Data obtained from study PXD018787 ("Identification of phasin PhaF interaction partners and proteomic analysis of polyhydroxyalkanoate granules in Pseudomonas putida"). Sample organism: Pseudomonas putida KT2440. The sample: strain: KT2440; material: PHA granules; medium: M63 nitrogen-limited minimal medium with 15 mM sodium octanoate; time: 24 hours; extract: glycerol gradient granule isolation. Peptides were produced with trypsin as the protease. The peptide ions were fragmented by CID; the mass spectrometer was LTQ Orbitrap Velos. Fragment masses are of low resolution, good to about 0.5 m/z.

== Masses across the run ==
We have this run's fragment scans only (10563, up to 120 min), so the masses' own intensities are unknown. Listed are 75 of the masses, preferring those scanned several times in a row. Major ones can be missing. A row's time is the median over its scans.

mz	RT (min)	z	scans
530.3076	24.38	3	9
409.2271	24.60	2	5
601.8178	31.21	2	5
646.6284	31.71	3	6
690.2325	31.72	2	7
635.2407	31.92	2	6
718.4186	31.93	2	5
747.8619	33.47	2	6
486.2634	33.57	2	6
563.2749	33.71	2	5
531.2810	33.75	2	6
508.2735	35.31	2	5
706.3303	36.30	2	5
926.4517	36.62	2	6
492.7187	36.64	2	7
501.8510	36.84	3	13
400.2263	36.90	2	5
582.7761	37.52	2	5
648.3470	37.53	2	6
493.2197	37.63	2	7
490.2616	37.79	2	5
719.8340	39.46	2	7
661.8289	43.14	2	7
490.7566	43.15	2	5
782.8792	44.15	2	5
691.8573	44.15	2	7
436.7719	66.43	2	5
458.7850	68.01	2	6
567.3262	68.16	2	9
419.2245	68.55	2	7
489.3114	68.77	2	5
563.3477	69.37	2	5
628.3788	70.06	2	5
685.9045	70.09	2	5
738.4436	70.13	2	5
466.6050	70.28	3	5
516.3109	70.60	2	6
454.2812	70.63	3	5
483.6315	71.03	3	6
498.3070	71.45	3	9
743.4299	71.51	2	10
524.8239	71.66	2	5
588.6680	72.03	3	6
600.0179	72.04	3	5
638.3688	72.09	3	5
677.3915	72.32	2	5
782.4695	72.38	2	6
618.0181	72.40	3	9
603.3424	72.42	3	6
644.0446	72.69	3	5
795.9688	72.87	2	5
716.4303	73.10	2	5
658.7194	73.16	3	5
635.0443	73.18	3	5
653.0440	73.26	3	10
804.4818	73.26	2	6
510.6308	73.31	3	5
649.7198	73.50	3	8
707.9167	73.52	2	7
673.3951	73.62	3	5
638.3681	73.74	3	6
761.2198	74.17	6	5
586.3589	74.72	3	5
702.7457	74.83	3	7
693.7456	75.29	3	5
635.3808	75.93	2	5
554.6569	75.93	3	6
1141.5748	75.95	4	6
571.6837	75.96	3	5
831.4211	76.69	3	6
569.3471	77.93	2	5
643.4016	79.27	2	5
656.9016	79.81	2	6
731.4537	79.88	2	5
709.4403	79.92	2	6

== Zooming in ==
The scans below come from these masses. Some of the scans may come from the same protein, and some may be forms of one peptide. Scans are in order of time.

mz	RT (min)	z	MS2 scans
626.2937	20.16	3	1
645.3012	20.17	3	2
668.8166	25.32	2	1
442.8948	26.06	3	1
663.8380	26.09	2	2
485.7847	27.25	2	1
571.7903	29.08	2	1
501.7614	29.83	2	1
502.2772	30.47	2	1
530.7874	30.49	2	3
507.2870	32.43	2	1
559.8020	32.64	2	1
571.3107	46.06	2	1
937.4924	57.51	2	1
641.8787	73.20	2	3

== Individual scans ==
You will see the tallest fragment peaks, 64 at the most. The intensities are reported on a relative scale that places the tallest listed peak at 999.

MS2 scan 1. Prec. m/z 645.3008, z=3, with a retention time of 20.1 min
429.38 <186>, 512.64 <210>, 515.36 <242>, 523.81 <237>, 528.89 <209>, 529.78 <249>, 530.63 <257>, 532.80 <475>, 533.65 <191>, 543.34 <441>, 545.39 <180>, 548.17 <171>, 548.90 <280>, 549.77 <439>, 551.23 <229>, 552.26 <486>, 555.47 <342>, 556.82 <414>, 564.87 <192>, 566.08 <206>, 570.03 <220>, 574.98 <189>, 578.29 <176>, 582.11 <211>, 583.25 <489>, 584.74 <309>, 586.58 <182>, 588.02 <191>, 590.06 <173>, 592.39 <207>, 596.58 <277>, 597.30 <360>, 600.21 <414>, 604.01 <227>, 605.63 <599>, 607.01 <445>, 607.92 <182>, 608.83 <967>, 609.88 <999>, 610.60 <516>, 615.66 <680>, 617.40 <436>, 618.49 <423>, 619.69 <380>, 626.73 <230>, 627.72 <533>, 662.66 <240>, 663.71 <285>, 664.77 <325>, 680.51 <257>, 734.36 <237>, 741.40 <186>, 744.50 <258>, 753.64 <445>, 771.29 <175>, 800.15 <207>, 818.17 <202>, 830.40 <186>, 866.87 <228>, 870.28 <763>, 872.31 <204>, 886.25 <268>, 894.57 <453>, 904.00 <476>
What each peak is:
429.38,y4+
543.34,y6+ +GG
741.40,y8+ +TP
532.80,y10++ +EH(cam)
870.28,b9+
597.30,b11++ +EH(cam)
753.64,b15++
830.40,b17++ +PG
894.57,b18++ +Q
ID: KGPQTGEGDEH(cam)TPGGPGQK (doubtful); KGPQTGEGDE(cam)HTPGGPGQK (doubtful)
Localization is not certain.

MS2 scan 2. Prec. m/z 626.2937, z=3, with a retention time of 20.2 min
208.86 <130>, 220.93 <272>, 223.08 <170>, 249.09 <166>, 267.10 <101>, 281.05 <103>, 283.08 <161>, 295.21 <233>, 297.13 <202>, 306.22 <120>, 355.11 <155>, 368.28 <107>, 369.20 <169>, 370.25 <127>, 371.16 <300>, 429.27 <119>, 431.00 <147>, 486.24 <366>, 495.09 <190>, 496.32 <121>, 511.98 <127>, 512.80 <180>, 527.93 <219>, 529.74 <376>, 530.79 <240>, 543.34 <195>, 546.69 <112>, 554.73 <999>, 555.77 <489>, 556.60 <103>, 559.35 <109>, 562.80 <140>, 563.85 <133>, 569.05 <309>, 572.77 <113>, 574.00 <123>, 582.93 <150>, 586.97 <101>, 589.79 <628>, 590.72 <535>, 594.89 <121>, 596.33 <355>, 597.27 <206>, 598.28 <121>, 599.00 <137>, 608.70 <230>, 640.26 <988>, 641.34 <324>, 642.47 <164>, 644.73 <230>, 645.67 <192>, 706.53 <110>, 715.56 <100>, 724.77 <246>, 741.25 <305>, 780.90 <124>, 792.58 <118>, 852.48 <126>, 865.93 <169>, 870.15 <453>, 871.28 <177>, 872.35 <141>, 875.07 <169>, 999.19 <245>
What each peak is:
429.27,y4+
486.24,y5+ +G
543.34,y6+ +G
640.26,y7+ +P
741.25,y8+ +T
371.16,y8++
875.07,y18++
283.08,b3+ +KGP
511.98,b5+ +QT
870.15,b9+
999.19,b10+ +E
495.09,b5-NH3+ or y10-H2O++
569.05,b6+ or b11++
724.77,b15++ or y15-H2O++
865.93,b18++ or y18-H2O++
641.34,y7+ isotope
871.28,b9+ isotope
ID: KGPQTGEGDEHTPGGPGQK (confident)

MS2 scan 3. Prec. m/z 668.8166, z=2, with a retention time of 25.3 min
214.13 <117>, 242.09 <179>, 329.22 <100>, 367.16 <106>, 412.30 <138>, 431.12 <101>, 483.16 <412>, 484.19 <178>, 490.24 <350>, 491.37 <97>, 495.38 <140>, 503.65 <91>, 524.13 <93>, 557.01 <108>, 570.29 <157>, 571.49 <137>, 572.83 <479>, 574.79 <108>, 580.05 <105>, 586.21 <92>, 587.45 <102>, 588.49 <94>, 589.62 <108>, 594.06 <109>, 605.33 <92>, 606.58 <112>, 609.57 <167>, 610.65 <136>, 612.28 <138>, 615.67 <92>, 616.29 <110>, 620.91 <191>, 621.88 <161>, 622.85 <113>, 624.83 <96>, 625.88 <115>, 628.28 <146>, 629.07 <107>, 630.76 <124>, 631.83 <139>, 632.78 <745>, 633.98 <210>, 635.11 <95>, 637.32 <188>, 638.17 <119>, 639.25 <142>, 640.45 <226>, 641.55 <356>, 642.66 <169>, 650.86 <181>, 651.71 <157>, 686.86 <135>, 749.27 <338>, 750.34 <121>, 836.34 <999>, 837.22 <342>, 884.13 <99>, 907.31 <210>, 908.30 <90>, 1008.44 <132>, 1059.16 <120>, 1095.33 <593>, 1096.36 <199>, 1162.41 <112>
What each peak is:
490.24,y4+
605.33,y5+ +D
749.27,y7+ +SG
836.34,y8+ +S
907.31,y9+ +A
1008.44,y10+ +T
1095.33,y11+ +S
242.09,b2+ +(cam)-LA
329.22,b3+ +S
1162.41,b12+
483.16,b5-H2O+
570.29,b6-H2O+
214.13,a2+
484.19,b5-H2O+ isotope
491.37,y4+ isotope
750.34,y7+ isotope
837.22,y8+ isotope
908.30,y9+ isotope
1096.36,y11+ isotope
ID: (cam)-LASTASSGDSEVR (tentative)

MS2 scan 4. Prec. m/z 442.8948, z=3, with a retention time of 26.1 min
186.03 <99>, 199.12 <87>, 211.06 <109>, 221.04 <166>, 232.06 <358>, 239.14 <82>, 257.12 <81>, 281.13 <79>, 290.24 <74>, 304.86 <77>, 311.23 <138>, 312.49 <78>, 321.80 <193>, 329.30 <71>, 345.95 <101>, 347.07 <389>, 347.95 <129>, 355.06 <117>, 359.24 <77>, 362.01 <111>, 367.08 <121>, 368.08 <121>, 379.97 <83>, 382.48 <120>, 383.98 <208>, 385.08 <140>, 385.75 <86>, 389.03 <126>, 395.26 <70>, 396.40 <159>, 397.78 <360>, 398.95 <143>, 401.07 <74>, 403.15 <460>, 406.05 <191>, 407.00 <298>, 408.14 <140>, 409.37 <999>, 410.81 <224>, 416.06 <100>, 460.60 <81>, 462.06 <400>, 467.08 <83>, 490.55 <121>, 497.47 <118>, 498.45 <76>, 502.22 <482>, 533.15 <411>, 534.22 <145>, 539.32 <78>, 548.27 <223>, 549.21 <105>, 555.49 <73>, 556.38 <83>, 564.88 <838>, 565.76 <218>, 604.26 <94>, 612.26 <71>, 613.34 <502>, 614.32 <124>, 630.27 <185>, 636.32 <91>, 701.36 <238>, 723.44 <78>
What each peak is:
232.06,y2+ +GR
347.07,y3+ +D
462.06,y4+ +D
533.15,y5+ +A
604.26,y6+ +A
403.15,y8++ +LS
564.88,y11++ +ARP
613.34,y12++ +P
409.37,y12+++
199.12,b2+ +TP
636.32,b6+
723.44,b7+ +S
397.78,b8++ +A
548.27,b11++ +ADD
539.32,b11-H2O++
534.22,y5+ isotope
ID: TPARPLSAADDGR (confident)

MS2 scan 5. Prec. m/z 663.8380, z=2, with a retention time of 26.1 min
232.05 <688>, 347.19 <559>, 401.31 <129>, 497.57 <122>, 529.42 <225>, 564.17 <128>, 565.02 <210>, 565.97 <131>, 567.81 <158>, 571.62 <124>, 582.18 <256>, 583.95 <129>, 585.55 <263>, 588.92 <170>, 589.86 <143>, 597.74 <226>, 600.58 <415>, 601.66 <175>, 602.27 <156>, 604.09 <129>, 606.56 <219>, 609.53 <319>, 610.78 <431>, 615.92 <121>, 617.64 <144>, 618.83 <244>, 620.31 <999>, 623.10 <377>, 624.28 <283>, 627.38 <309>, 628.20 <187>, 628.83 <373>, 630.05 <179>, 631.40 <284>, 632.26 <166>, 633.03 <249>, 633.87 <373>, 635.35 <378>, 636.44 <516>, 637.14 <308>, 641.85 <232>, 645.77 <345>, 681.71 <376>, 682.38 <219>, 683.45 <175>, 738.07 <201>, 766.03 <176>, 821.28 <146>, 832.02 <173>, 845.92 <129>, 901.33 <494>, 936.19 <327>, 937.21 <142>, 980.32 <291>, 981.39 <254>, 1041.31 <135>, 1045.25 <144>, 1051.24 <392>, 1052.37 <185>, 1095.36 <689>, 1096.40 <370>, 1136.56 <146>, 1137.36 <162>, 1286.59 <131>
The same neutral mass as scan 4, at another charge and at about the same time. Recurring here: that scan's b6+, y2+, y3+, y6+ and y11++.
What each peak is:
232.05,y2+ +GR
347.19,y3+ +D
604.09,y6+ +AAD
901.33,y9+ +PLS
529.42,y10++ +R
565.02,y11++ +A
636.44,b6+
980.32,b10+
1095.36,b11+ +D
1096.40,b11+ isotope
ID: TPARPLSAADDGR (confident)

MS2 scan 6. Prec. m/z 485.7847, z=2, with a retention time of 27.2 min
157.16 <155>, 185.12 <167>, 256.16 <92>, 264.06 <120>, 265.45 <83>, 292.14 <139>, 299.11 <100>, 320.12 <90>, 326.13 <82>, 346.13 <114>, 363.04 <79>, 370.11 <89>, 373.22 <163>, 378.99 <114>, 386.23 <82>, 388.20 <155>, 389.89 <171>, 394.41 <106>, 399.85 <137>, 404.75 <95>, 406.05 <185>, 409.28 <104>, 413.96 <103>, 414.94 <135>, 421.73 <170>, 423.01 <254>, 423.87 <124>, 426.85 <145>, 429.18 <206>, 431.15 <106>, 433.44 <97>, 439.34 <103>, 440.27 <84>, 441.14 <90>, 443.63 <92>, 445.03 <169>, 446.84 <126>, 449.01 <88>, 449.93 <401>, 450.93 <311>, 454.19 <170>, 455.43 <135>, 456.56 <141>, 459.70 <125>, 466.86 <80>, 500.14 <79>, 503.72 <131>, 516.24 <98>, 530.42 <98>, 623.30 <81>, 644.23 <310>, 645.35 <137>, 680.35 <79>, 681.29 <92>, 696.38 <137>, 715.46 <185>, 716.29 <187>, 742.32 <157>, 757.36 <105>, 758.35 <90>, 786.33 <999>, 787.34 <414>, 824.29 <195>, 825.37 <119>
What each peak is:
388.20,y3+ +LQK
516.24,y4+ +Q
644.23,y5+ +Q
715.46,y6+ +A
786.33,y7+ +A
185.12,b2+ +LA
256.16,b3+ +A
696.38,b7+
824.29,b8+ +Q
370.11,y3-H2O+
157.16,a2+
645.35,y5+ isotope
787.34,y7+ isotope
825.37,b8+ isotope
ID: LAAAQQLQK (confident)

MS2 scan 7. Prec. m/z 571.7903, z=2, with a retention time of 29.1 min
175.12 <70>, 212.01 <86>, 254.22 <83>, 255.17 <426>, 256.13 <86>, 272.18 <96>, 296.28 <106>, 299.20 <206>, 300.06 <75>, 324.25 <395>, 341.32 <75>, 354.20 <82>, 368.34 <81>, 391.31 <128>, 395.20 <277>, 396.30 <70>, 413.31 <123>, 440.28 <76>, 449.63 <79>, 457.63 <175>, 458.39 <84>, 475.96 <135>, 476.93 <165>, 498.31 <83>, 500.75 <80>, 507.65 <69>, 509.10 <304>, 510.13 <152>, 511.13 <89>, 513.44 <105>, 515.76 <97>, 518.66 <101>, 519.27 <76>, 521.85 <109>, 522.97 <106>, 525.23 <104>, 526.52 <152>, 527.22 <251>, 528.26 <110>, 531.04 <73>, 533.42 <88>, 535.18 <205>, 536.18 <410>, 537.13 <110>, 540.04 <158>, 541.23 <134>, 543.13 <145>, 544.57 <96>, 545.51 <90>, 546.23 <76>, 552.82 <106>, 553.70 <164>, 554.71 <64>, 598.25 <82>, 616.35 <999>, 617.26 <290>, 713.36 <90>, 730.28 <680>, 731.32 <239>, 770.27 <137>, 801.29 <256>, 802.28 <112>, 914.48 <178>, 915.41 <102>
What each peak is:
175.12,y1+ +R
391.31,y3+ +SE
519.27,y4+ +Q
616.35,y5+ +P
730.28,y6+ +N
801.29,y7+ +A
914.48,y8+ +L
413.31,b4+
527.22,b5+ +N
598.25,y5-H2O+
324.25,b3-H2O+
395.20,b4-H2O+
509.10,b5-H2O+
396.30,b4-H2O+ isotope
528.26,b5+ isotope
617.26,y5+ isotope
731.32,y6+ isotope
802.28,y7+ isotope
915.41,y8+ isotope
ID: EVLANPQSER (confident)

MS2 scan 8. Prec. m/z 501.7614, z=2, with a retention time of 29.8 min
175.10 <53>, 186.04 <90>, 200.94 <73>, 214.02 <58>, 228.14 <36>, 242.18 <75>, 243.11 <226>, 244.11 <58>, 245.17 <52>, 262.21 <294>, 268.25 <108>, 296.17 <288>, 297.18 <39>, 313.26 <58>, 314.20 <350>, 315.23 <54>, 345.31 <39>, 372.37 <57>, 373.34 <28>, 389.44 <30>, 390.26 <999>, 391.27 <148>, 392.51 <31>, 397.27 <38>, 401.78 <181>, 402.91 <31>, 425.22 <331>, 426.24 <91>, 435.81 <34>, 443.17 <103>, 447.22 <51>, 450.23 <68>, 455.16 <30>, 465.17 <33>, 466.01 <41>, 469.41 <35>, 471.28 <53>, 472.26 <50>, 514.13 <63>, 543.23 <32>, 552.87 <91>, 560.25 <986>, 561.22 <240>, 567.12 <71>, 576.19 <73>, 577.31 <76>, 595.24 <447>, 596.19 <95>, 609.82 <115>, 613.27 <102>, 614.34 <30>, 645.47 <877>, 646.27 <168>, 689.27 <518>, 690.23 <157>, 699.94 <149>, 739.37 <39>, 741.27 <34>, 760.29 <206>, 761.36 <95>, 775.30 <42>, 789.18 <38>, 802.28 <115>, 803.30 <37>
What each peak is:
175.10,y1+ +R
262.21,y2+ +S
390.26,y3+ +Q
560.25,y5+ +AV
689.27,y6+ +E
802.28,y7+ +L
401.78,y7++
200.94,b2+ +EA
314.20,b3+ +L
443.17,b4+ +E
514.13,b5+ +A
613.27,b6+ +V
741.27,b7+ +Q
471.28,y4-H2O+
543.23,y5-NH3+
296.17,b3-H2O+
425.22,b4-H2O+
595.24,b6-H2O+
391.27,y3+ isotope
426.24,b4-H2O+ isotope
561.22,y5+ isotope
596.19,b6-H2O+ isotope
614.34,b6+ isotope
690.23,y6+ isotope
803.30,y7+ isotope
ID: EALEAVQSR (confident)

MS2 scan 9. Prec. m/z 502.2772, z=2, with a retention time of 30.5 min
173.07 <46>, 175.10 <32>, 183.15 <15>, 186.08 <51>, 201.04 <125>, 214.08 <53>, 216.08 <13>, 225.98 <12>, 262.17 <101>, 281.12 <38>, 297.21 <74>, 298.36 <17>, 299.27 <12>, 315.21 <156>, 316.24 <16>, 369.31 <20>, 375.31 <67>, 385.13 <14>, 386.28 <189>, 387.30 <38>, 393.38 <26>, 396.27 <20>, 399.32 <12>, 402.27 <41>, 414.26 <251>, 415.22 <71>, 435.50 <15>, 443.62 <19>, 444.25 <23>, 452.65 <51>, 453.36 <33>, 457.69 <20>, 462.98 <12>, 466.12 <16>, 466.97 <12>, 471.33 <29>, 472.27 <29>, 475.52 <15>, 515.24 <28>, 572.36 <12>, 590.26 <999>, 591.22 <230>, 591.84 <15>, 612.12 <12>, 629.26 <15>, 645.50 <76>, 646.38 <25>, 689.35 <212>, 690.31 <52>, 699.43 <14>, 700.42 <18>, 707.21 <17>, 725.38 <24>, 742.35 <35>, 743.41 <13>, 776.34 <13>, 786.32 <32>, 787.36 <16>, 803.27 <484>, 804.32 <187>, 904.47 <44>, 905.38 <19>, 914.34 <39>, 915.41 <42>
What each peak is:
175.10,y1+ +R
262.17,y2+ +S
375.31,y3+ +L
590.26,y5+ +TN
689.35,y6+ +V
803.27,y7+ +N
402.27,y7++
904.47,y8+ +T
201.04,b2+ +VT
315.21,b3+ +N
414.26,b4+ +V
515.24,b5+ +T
742.35,b7+ +NL
471.33,y4-H2O+
786.32,y7-NH3+
297.21,b3-H2O+
396.27,b4-H2O+
725.38,b7-NH3+
173.07,a2+
386.28,a4+
415.22,b4+ isotope
591.22,y5+ isotope
690.31,y6+ isotope
743.41,b7+ isotope
787.36,y7-NH3+ isotope
804.32,y7+ isotope
905.38,y8+ isotope
ID: VTNVTNLSR (confident)

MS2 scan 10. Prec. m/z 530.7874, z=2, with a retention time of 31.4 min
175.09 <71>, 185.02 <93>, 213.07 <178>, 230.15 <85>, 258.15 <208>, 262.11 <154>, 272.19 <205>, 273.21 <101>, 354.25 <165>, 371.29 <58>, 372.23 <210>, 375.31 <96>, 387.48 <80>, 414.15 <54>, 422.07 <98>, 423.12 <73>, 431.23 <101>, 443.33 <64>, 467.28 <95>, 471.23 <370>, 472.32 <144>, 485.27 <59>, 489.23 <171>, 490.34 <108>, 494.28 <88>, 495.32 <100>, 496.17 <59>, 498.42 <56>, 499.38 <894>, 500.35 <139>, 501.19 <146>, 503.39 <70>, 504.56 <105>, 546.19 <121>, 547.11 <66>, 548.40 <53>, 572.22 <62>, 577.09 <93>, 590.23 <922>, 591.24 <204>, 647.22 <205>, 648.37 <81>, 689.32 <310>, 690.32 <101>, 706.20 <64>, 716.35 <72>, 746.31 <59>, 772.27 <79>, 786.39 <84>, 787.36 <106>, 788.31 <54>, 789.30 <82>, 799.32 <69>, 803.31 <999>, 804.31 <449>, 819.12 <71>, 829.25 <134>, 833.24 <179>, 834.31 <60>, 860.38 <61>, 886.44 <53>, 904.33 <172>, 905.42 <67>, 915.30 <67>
Against scan 9, this peptide measures about 57.02 Da heavier. The peaks in common include that scan's y1+, y2+, y3+, y5+, y6+, y7+ and y8+. Shifted by that mass: that scan's b2+ to 258.15, b3+ to 372.23, b4+ to 471.23, b5+ to 572.22, b7+ to 799.32.
What each peak is:
175.09,y1+ +R
262.11,y2+ +S
375.31,y3+ +L
489.23,y4+ +N
590.23,y5+ +T
689.32,y6+ +V
803.31,y7+ +N
904.33,y8+ +T
258.15,b2+ +(cam)-VT
372.23,b3+ +N
471.23,b4+ +V
572.22,b5+ +T
799.32,b7+ +NL
786.39,y7-NH3+
230.15,a2+
472.32,b4+ isotope
591.24,y5+ isotope
690.32,y6+ isotope
804.31,y7+ isotope
905.42,y8+ isotope
ID: (cam)-VTNVTNLSR (fairly confident)

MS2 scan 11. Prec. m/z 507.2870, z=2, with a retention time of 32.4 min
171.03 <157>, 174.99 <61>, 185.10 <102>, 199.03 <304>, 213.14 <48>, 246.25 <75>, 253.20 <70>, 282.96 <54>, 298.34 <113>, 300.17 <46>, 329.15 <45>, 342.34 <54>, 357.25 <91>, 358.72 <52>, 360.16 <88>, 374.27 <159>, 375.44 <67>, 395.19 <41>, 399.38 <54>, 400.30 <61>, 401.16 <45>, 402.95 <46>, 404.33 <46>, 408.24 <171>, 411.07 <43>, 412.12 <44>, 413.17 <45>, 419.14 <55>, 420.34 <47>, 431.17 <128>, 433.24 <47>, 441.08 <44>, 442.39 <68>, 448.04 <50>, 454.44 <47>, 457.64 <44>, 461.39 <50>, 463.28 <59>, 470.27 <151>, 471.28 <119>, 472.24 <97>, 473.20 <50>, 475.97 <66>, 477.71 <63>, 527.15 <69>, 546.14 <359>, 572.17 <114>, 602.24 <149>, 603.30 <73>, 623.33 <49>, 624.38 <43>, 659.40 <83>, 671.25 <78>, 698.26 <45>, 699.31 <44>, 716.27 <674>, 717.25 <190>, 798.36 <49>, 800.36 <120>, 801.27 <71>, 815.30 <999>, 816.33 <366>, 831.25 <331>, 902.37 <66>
What each peak is:
174.99,y1+ +R
246.25,y2+ +A
374.27,y3+ +Q
602.24,y5+ +DI
716.27,y6+ +N
815.30,y7+ +V
408.24,y7++
199.03,b2+ +VV
298.34,b3+ +V
412.12,b4+ +N
527.15,b5+ +D
357.25,y3-NH3+
470.27,y4-NH3+
698.26,y6-H2O+
798.36,y7-NH3+
395.19,b4-NH3+
623.33,b6-NH3+
171.03,a2+
603.30,y5+ isotope
717.25,y6+ isotope
816.33,y7+ isotope
ID: VVVNDIQAR (confident)

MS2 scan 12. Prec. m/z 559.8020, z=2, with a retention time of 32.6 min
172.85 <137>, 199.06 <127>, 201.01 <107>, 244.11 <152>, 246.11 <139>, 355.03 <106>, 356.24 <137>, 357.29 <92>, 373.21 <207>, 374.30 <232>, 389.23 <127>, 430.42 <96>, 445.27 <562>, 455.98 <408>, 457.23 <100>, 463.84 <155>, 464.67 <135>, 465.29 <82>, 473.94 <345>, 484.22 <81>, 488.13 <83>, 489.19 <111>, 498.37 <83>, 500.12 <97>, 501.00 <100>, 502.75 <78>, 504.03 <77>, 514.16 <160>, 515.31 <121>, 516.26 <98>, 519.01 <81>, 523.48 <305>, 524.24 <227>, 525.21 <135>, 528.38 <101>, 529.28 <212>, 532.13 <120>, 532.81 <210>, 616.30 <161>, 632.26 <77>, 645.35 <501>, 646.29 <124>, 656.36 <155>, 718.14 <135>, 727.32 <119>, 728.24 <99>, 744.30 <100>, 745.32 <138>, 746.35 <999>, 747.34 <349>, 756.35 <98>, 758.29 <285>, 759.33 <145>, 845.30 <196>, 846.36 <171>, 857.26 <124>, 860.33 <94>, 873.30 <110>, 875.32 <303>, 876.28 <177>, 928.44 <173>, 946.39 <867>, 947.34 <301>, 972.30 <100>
What each peak is:
246.11,y2+ +VK
374.30,y3+ +Q
445.27,y4+ +A
645.35,y6+ +SL
746.35,y7+ +T
875.32,y8+ +E
946.39,y9+ +A
172.85,b2+ +TA
244.11,b3+ +A
373.21,b4+ +E
745.32,b8+
873.30,b9+ +Q
972.30,b10+ +V
928.44,y9-H2O+
355.03,b4-H2O+
656.36,b7-H2O+
727.32,b8-H2O+
473.94,y9++ or b5+
646.29,y6+ isotope
747.34,y7+ isotope
876.28,y8+ isotope
947.34,y9+ isotope
ID: TAAETSLAQVK (confident)

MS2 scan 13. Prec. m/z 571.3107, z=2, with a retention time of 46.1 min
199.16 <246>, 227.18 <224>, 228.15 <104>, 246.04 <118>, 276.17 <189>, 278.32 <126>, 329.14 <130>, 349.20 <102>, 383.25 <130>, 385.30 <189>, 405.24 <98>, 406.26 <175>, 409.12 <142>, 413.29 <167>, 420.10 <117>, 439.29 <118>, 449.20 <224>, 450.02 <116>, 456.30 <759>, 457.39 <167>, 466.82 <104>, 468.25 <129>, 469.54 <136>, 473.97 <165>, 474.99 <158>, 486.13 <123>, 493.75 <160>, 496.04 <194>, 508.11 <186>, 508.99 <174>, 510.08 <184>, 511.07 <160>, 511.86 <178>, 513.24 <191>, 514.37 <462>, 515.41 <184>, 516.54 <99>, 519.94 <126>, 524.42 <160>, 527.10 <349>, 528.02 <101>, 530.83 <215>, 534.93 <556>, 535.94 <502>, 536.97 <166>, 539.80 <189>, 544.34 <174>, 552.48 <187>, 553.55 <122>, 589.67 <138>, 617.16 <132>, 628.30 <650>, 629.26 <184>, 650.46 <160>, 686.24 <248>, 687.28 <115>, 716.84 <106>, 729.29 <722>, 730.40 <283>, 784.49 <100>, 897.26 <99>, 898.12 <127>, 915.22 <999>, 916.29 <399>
What each peak is:
246.04,y2+ +AR
456.30,y4+ +PL
628.30,y6+ +GD
729.29,y7+ +T
915.22,y9+ +GE
227.18,b2+ +LL
413.29,b4+ +GE
514.37,b5+ +T
686.24,b7+ +GD
199.16,a2+
385.30,a4+
457.39,y4+ isotope
515.41,b5+ isotope
629.26,y6+ isotope
687.28,b7+ isotope
730.40,y7+ isotope
916.29,y9+ isotope
ID: LLGETGDPLAR (confident)

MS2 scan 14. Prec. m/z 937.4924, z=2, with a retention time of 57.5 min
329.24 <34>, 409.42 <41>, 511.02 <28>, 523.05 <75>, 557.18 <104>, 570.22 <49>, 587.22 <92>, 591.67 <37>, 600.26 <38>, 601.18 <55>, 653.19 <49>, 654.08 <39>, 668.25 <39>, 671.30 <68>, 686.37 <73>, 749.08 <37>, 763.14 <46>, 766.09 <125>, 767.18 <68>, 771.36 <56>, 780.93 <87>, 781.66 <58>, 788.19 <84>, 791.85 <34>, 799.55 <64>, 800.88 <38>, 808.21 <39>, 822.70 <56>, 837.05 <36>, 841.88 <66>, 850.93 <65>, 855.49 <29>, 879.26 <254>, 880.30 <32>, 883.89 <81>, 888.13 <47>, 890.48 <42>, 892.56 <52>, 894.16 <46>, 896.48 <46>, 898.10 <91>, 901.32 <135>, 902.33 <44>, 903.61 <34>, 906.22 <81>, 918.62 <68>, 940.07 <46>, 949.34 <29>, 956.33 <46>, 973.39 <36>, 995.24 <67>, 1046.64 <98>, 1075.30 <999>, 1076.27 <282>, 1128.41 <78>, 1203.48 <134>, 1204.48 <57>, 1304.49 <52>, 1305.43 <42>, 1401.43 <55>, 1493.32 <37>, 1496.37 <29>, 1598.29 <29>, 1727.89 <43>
What each peak is:
523.05,y5+
766.09,y8+ +DAG
1075.30,y11+ +PVL
1203.48,y12+ +Q
1304.49,y13+ +T
570.22,b5+
671.30,b6+ +T
896.48,b8+ +QP
995.24,b9+ +V
749.08,y8-NH3+
1401.43,y14-H2O+
653.19,b6-H2O+
771.36,a7+
879.26,y9+ or b8-NH3+
767.18,y8+ isotope
1076.27,y11+ isotope
1204.48,y12+ isotope
1305.43,y13+ isotope
ID: IVIEDTQPVLDAGSFAAK (fairly confident)

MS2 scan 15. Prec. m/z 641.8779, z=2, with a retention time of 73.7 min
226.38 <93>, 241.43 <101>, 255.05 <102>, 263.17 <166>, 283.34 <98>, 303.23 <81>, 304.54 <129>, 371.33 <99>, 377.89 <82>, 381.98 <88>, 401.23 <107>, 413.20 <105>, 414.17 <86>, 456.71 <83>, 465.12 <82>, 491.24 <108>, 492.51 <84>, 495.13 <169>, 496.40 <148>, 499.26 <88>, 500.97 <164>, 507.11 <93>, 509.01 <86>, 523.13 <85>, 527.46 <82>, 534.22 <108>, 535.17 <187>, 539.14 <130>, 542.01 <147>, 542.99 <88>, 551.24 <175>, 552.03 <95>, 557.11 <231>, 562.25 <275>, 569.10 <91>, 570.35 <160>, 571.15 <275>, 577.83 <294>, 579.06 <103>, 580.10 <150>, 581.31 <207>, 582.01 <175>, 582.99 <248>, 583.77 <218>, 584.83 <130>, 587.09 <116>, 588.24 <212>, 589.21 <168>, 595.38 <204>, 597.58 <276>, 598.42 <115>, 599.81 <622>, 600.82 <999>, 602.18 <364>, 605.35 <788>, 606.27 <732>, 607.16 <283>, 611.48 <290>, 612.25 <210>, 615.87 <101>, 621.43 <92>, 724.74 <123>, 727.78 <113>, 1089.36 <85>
What each peak is: -
ID: none found

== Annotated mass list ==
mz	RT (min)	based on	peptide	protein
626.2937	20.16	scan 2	KGPQTGEGDEHTPGGPGQK	cioA
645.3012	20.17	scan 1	KGPQTGEGDEH(cam)TPGGPGQK (only a guess)	cioA, if the peptide is right
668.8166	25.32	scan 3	(cam)-LASTASSGDSEVR (uncertain)	Lipoprotein (Q88NH1), if the peptide is right
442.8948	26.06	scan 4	TPARPLSAADDGR	cioA
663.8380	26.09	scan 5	TPARPLSAADDGR	cioA
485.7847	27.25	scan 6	LAAAQQLQK	urtB
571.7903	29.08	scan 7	EVLANPQSER	hisP
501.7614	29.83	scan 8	EALEAVQSR	glgE
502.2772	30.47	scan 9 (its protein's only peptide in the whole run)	VTNVTNLSR	sdhD (rests on one peptide)
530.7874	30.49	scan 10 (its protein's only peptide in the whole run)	(cam)-VTNVTNLSR	sdhD (rests on one peptide)
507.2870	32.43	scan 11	VVVNDIQAR	SnoaL-like domain-containing protein (Q88P82)
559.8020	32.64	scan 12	TAAETSLAQVK	urtB
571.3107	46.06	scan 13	LLGETGDPLAR	urtB
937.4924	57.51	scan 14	IVIEDTQPVLDAGSFAAK	glgE
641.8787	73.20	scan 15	unassigned	-

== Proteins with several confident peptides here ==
- Scans 2, 4 and 5: 2 peptides of Ubiquinol oxidase subunit I, cyanide insensitive (cioA, Q88E17). These scans cover residues 435-453 and 455-467 of its 478 residues. Scan 1 may belong here too.
- Scans 6, 12 and 13: 3 peptides of Urea ABC transporter (urtB, Q88DI3). These scans cover residues 95-103, 152-162 and 181-191 of its 495 residues.
- Scans 8 and 14: 2 peptides of Alpha-1,4-glucan:maltose-1-phosphate maltosyltransferase (glgE, Q88FM9). These scans cover residues 21-38 and 150-158 of its 661 residues.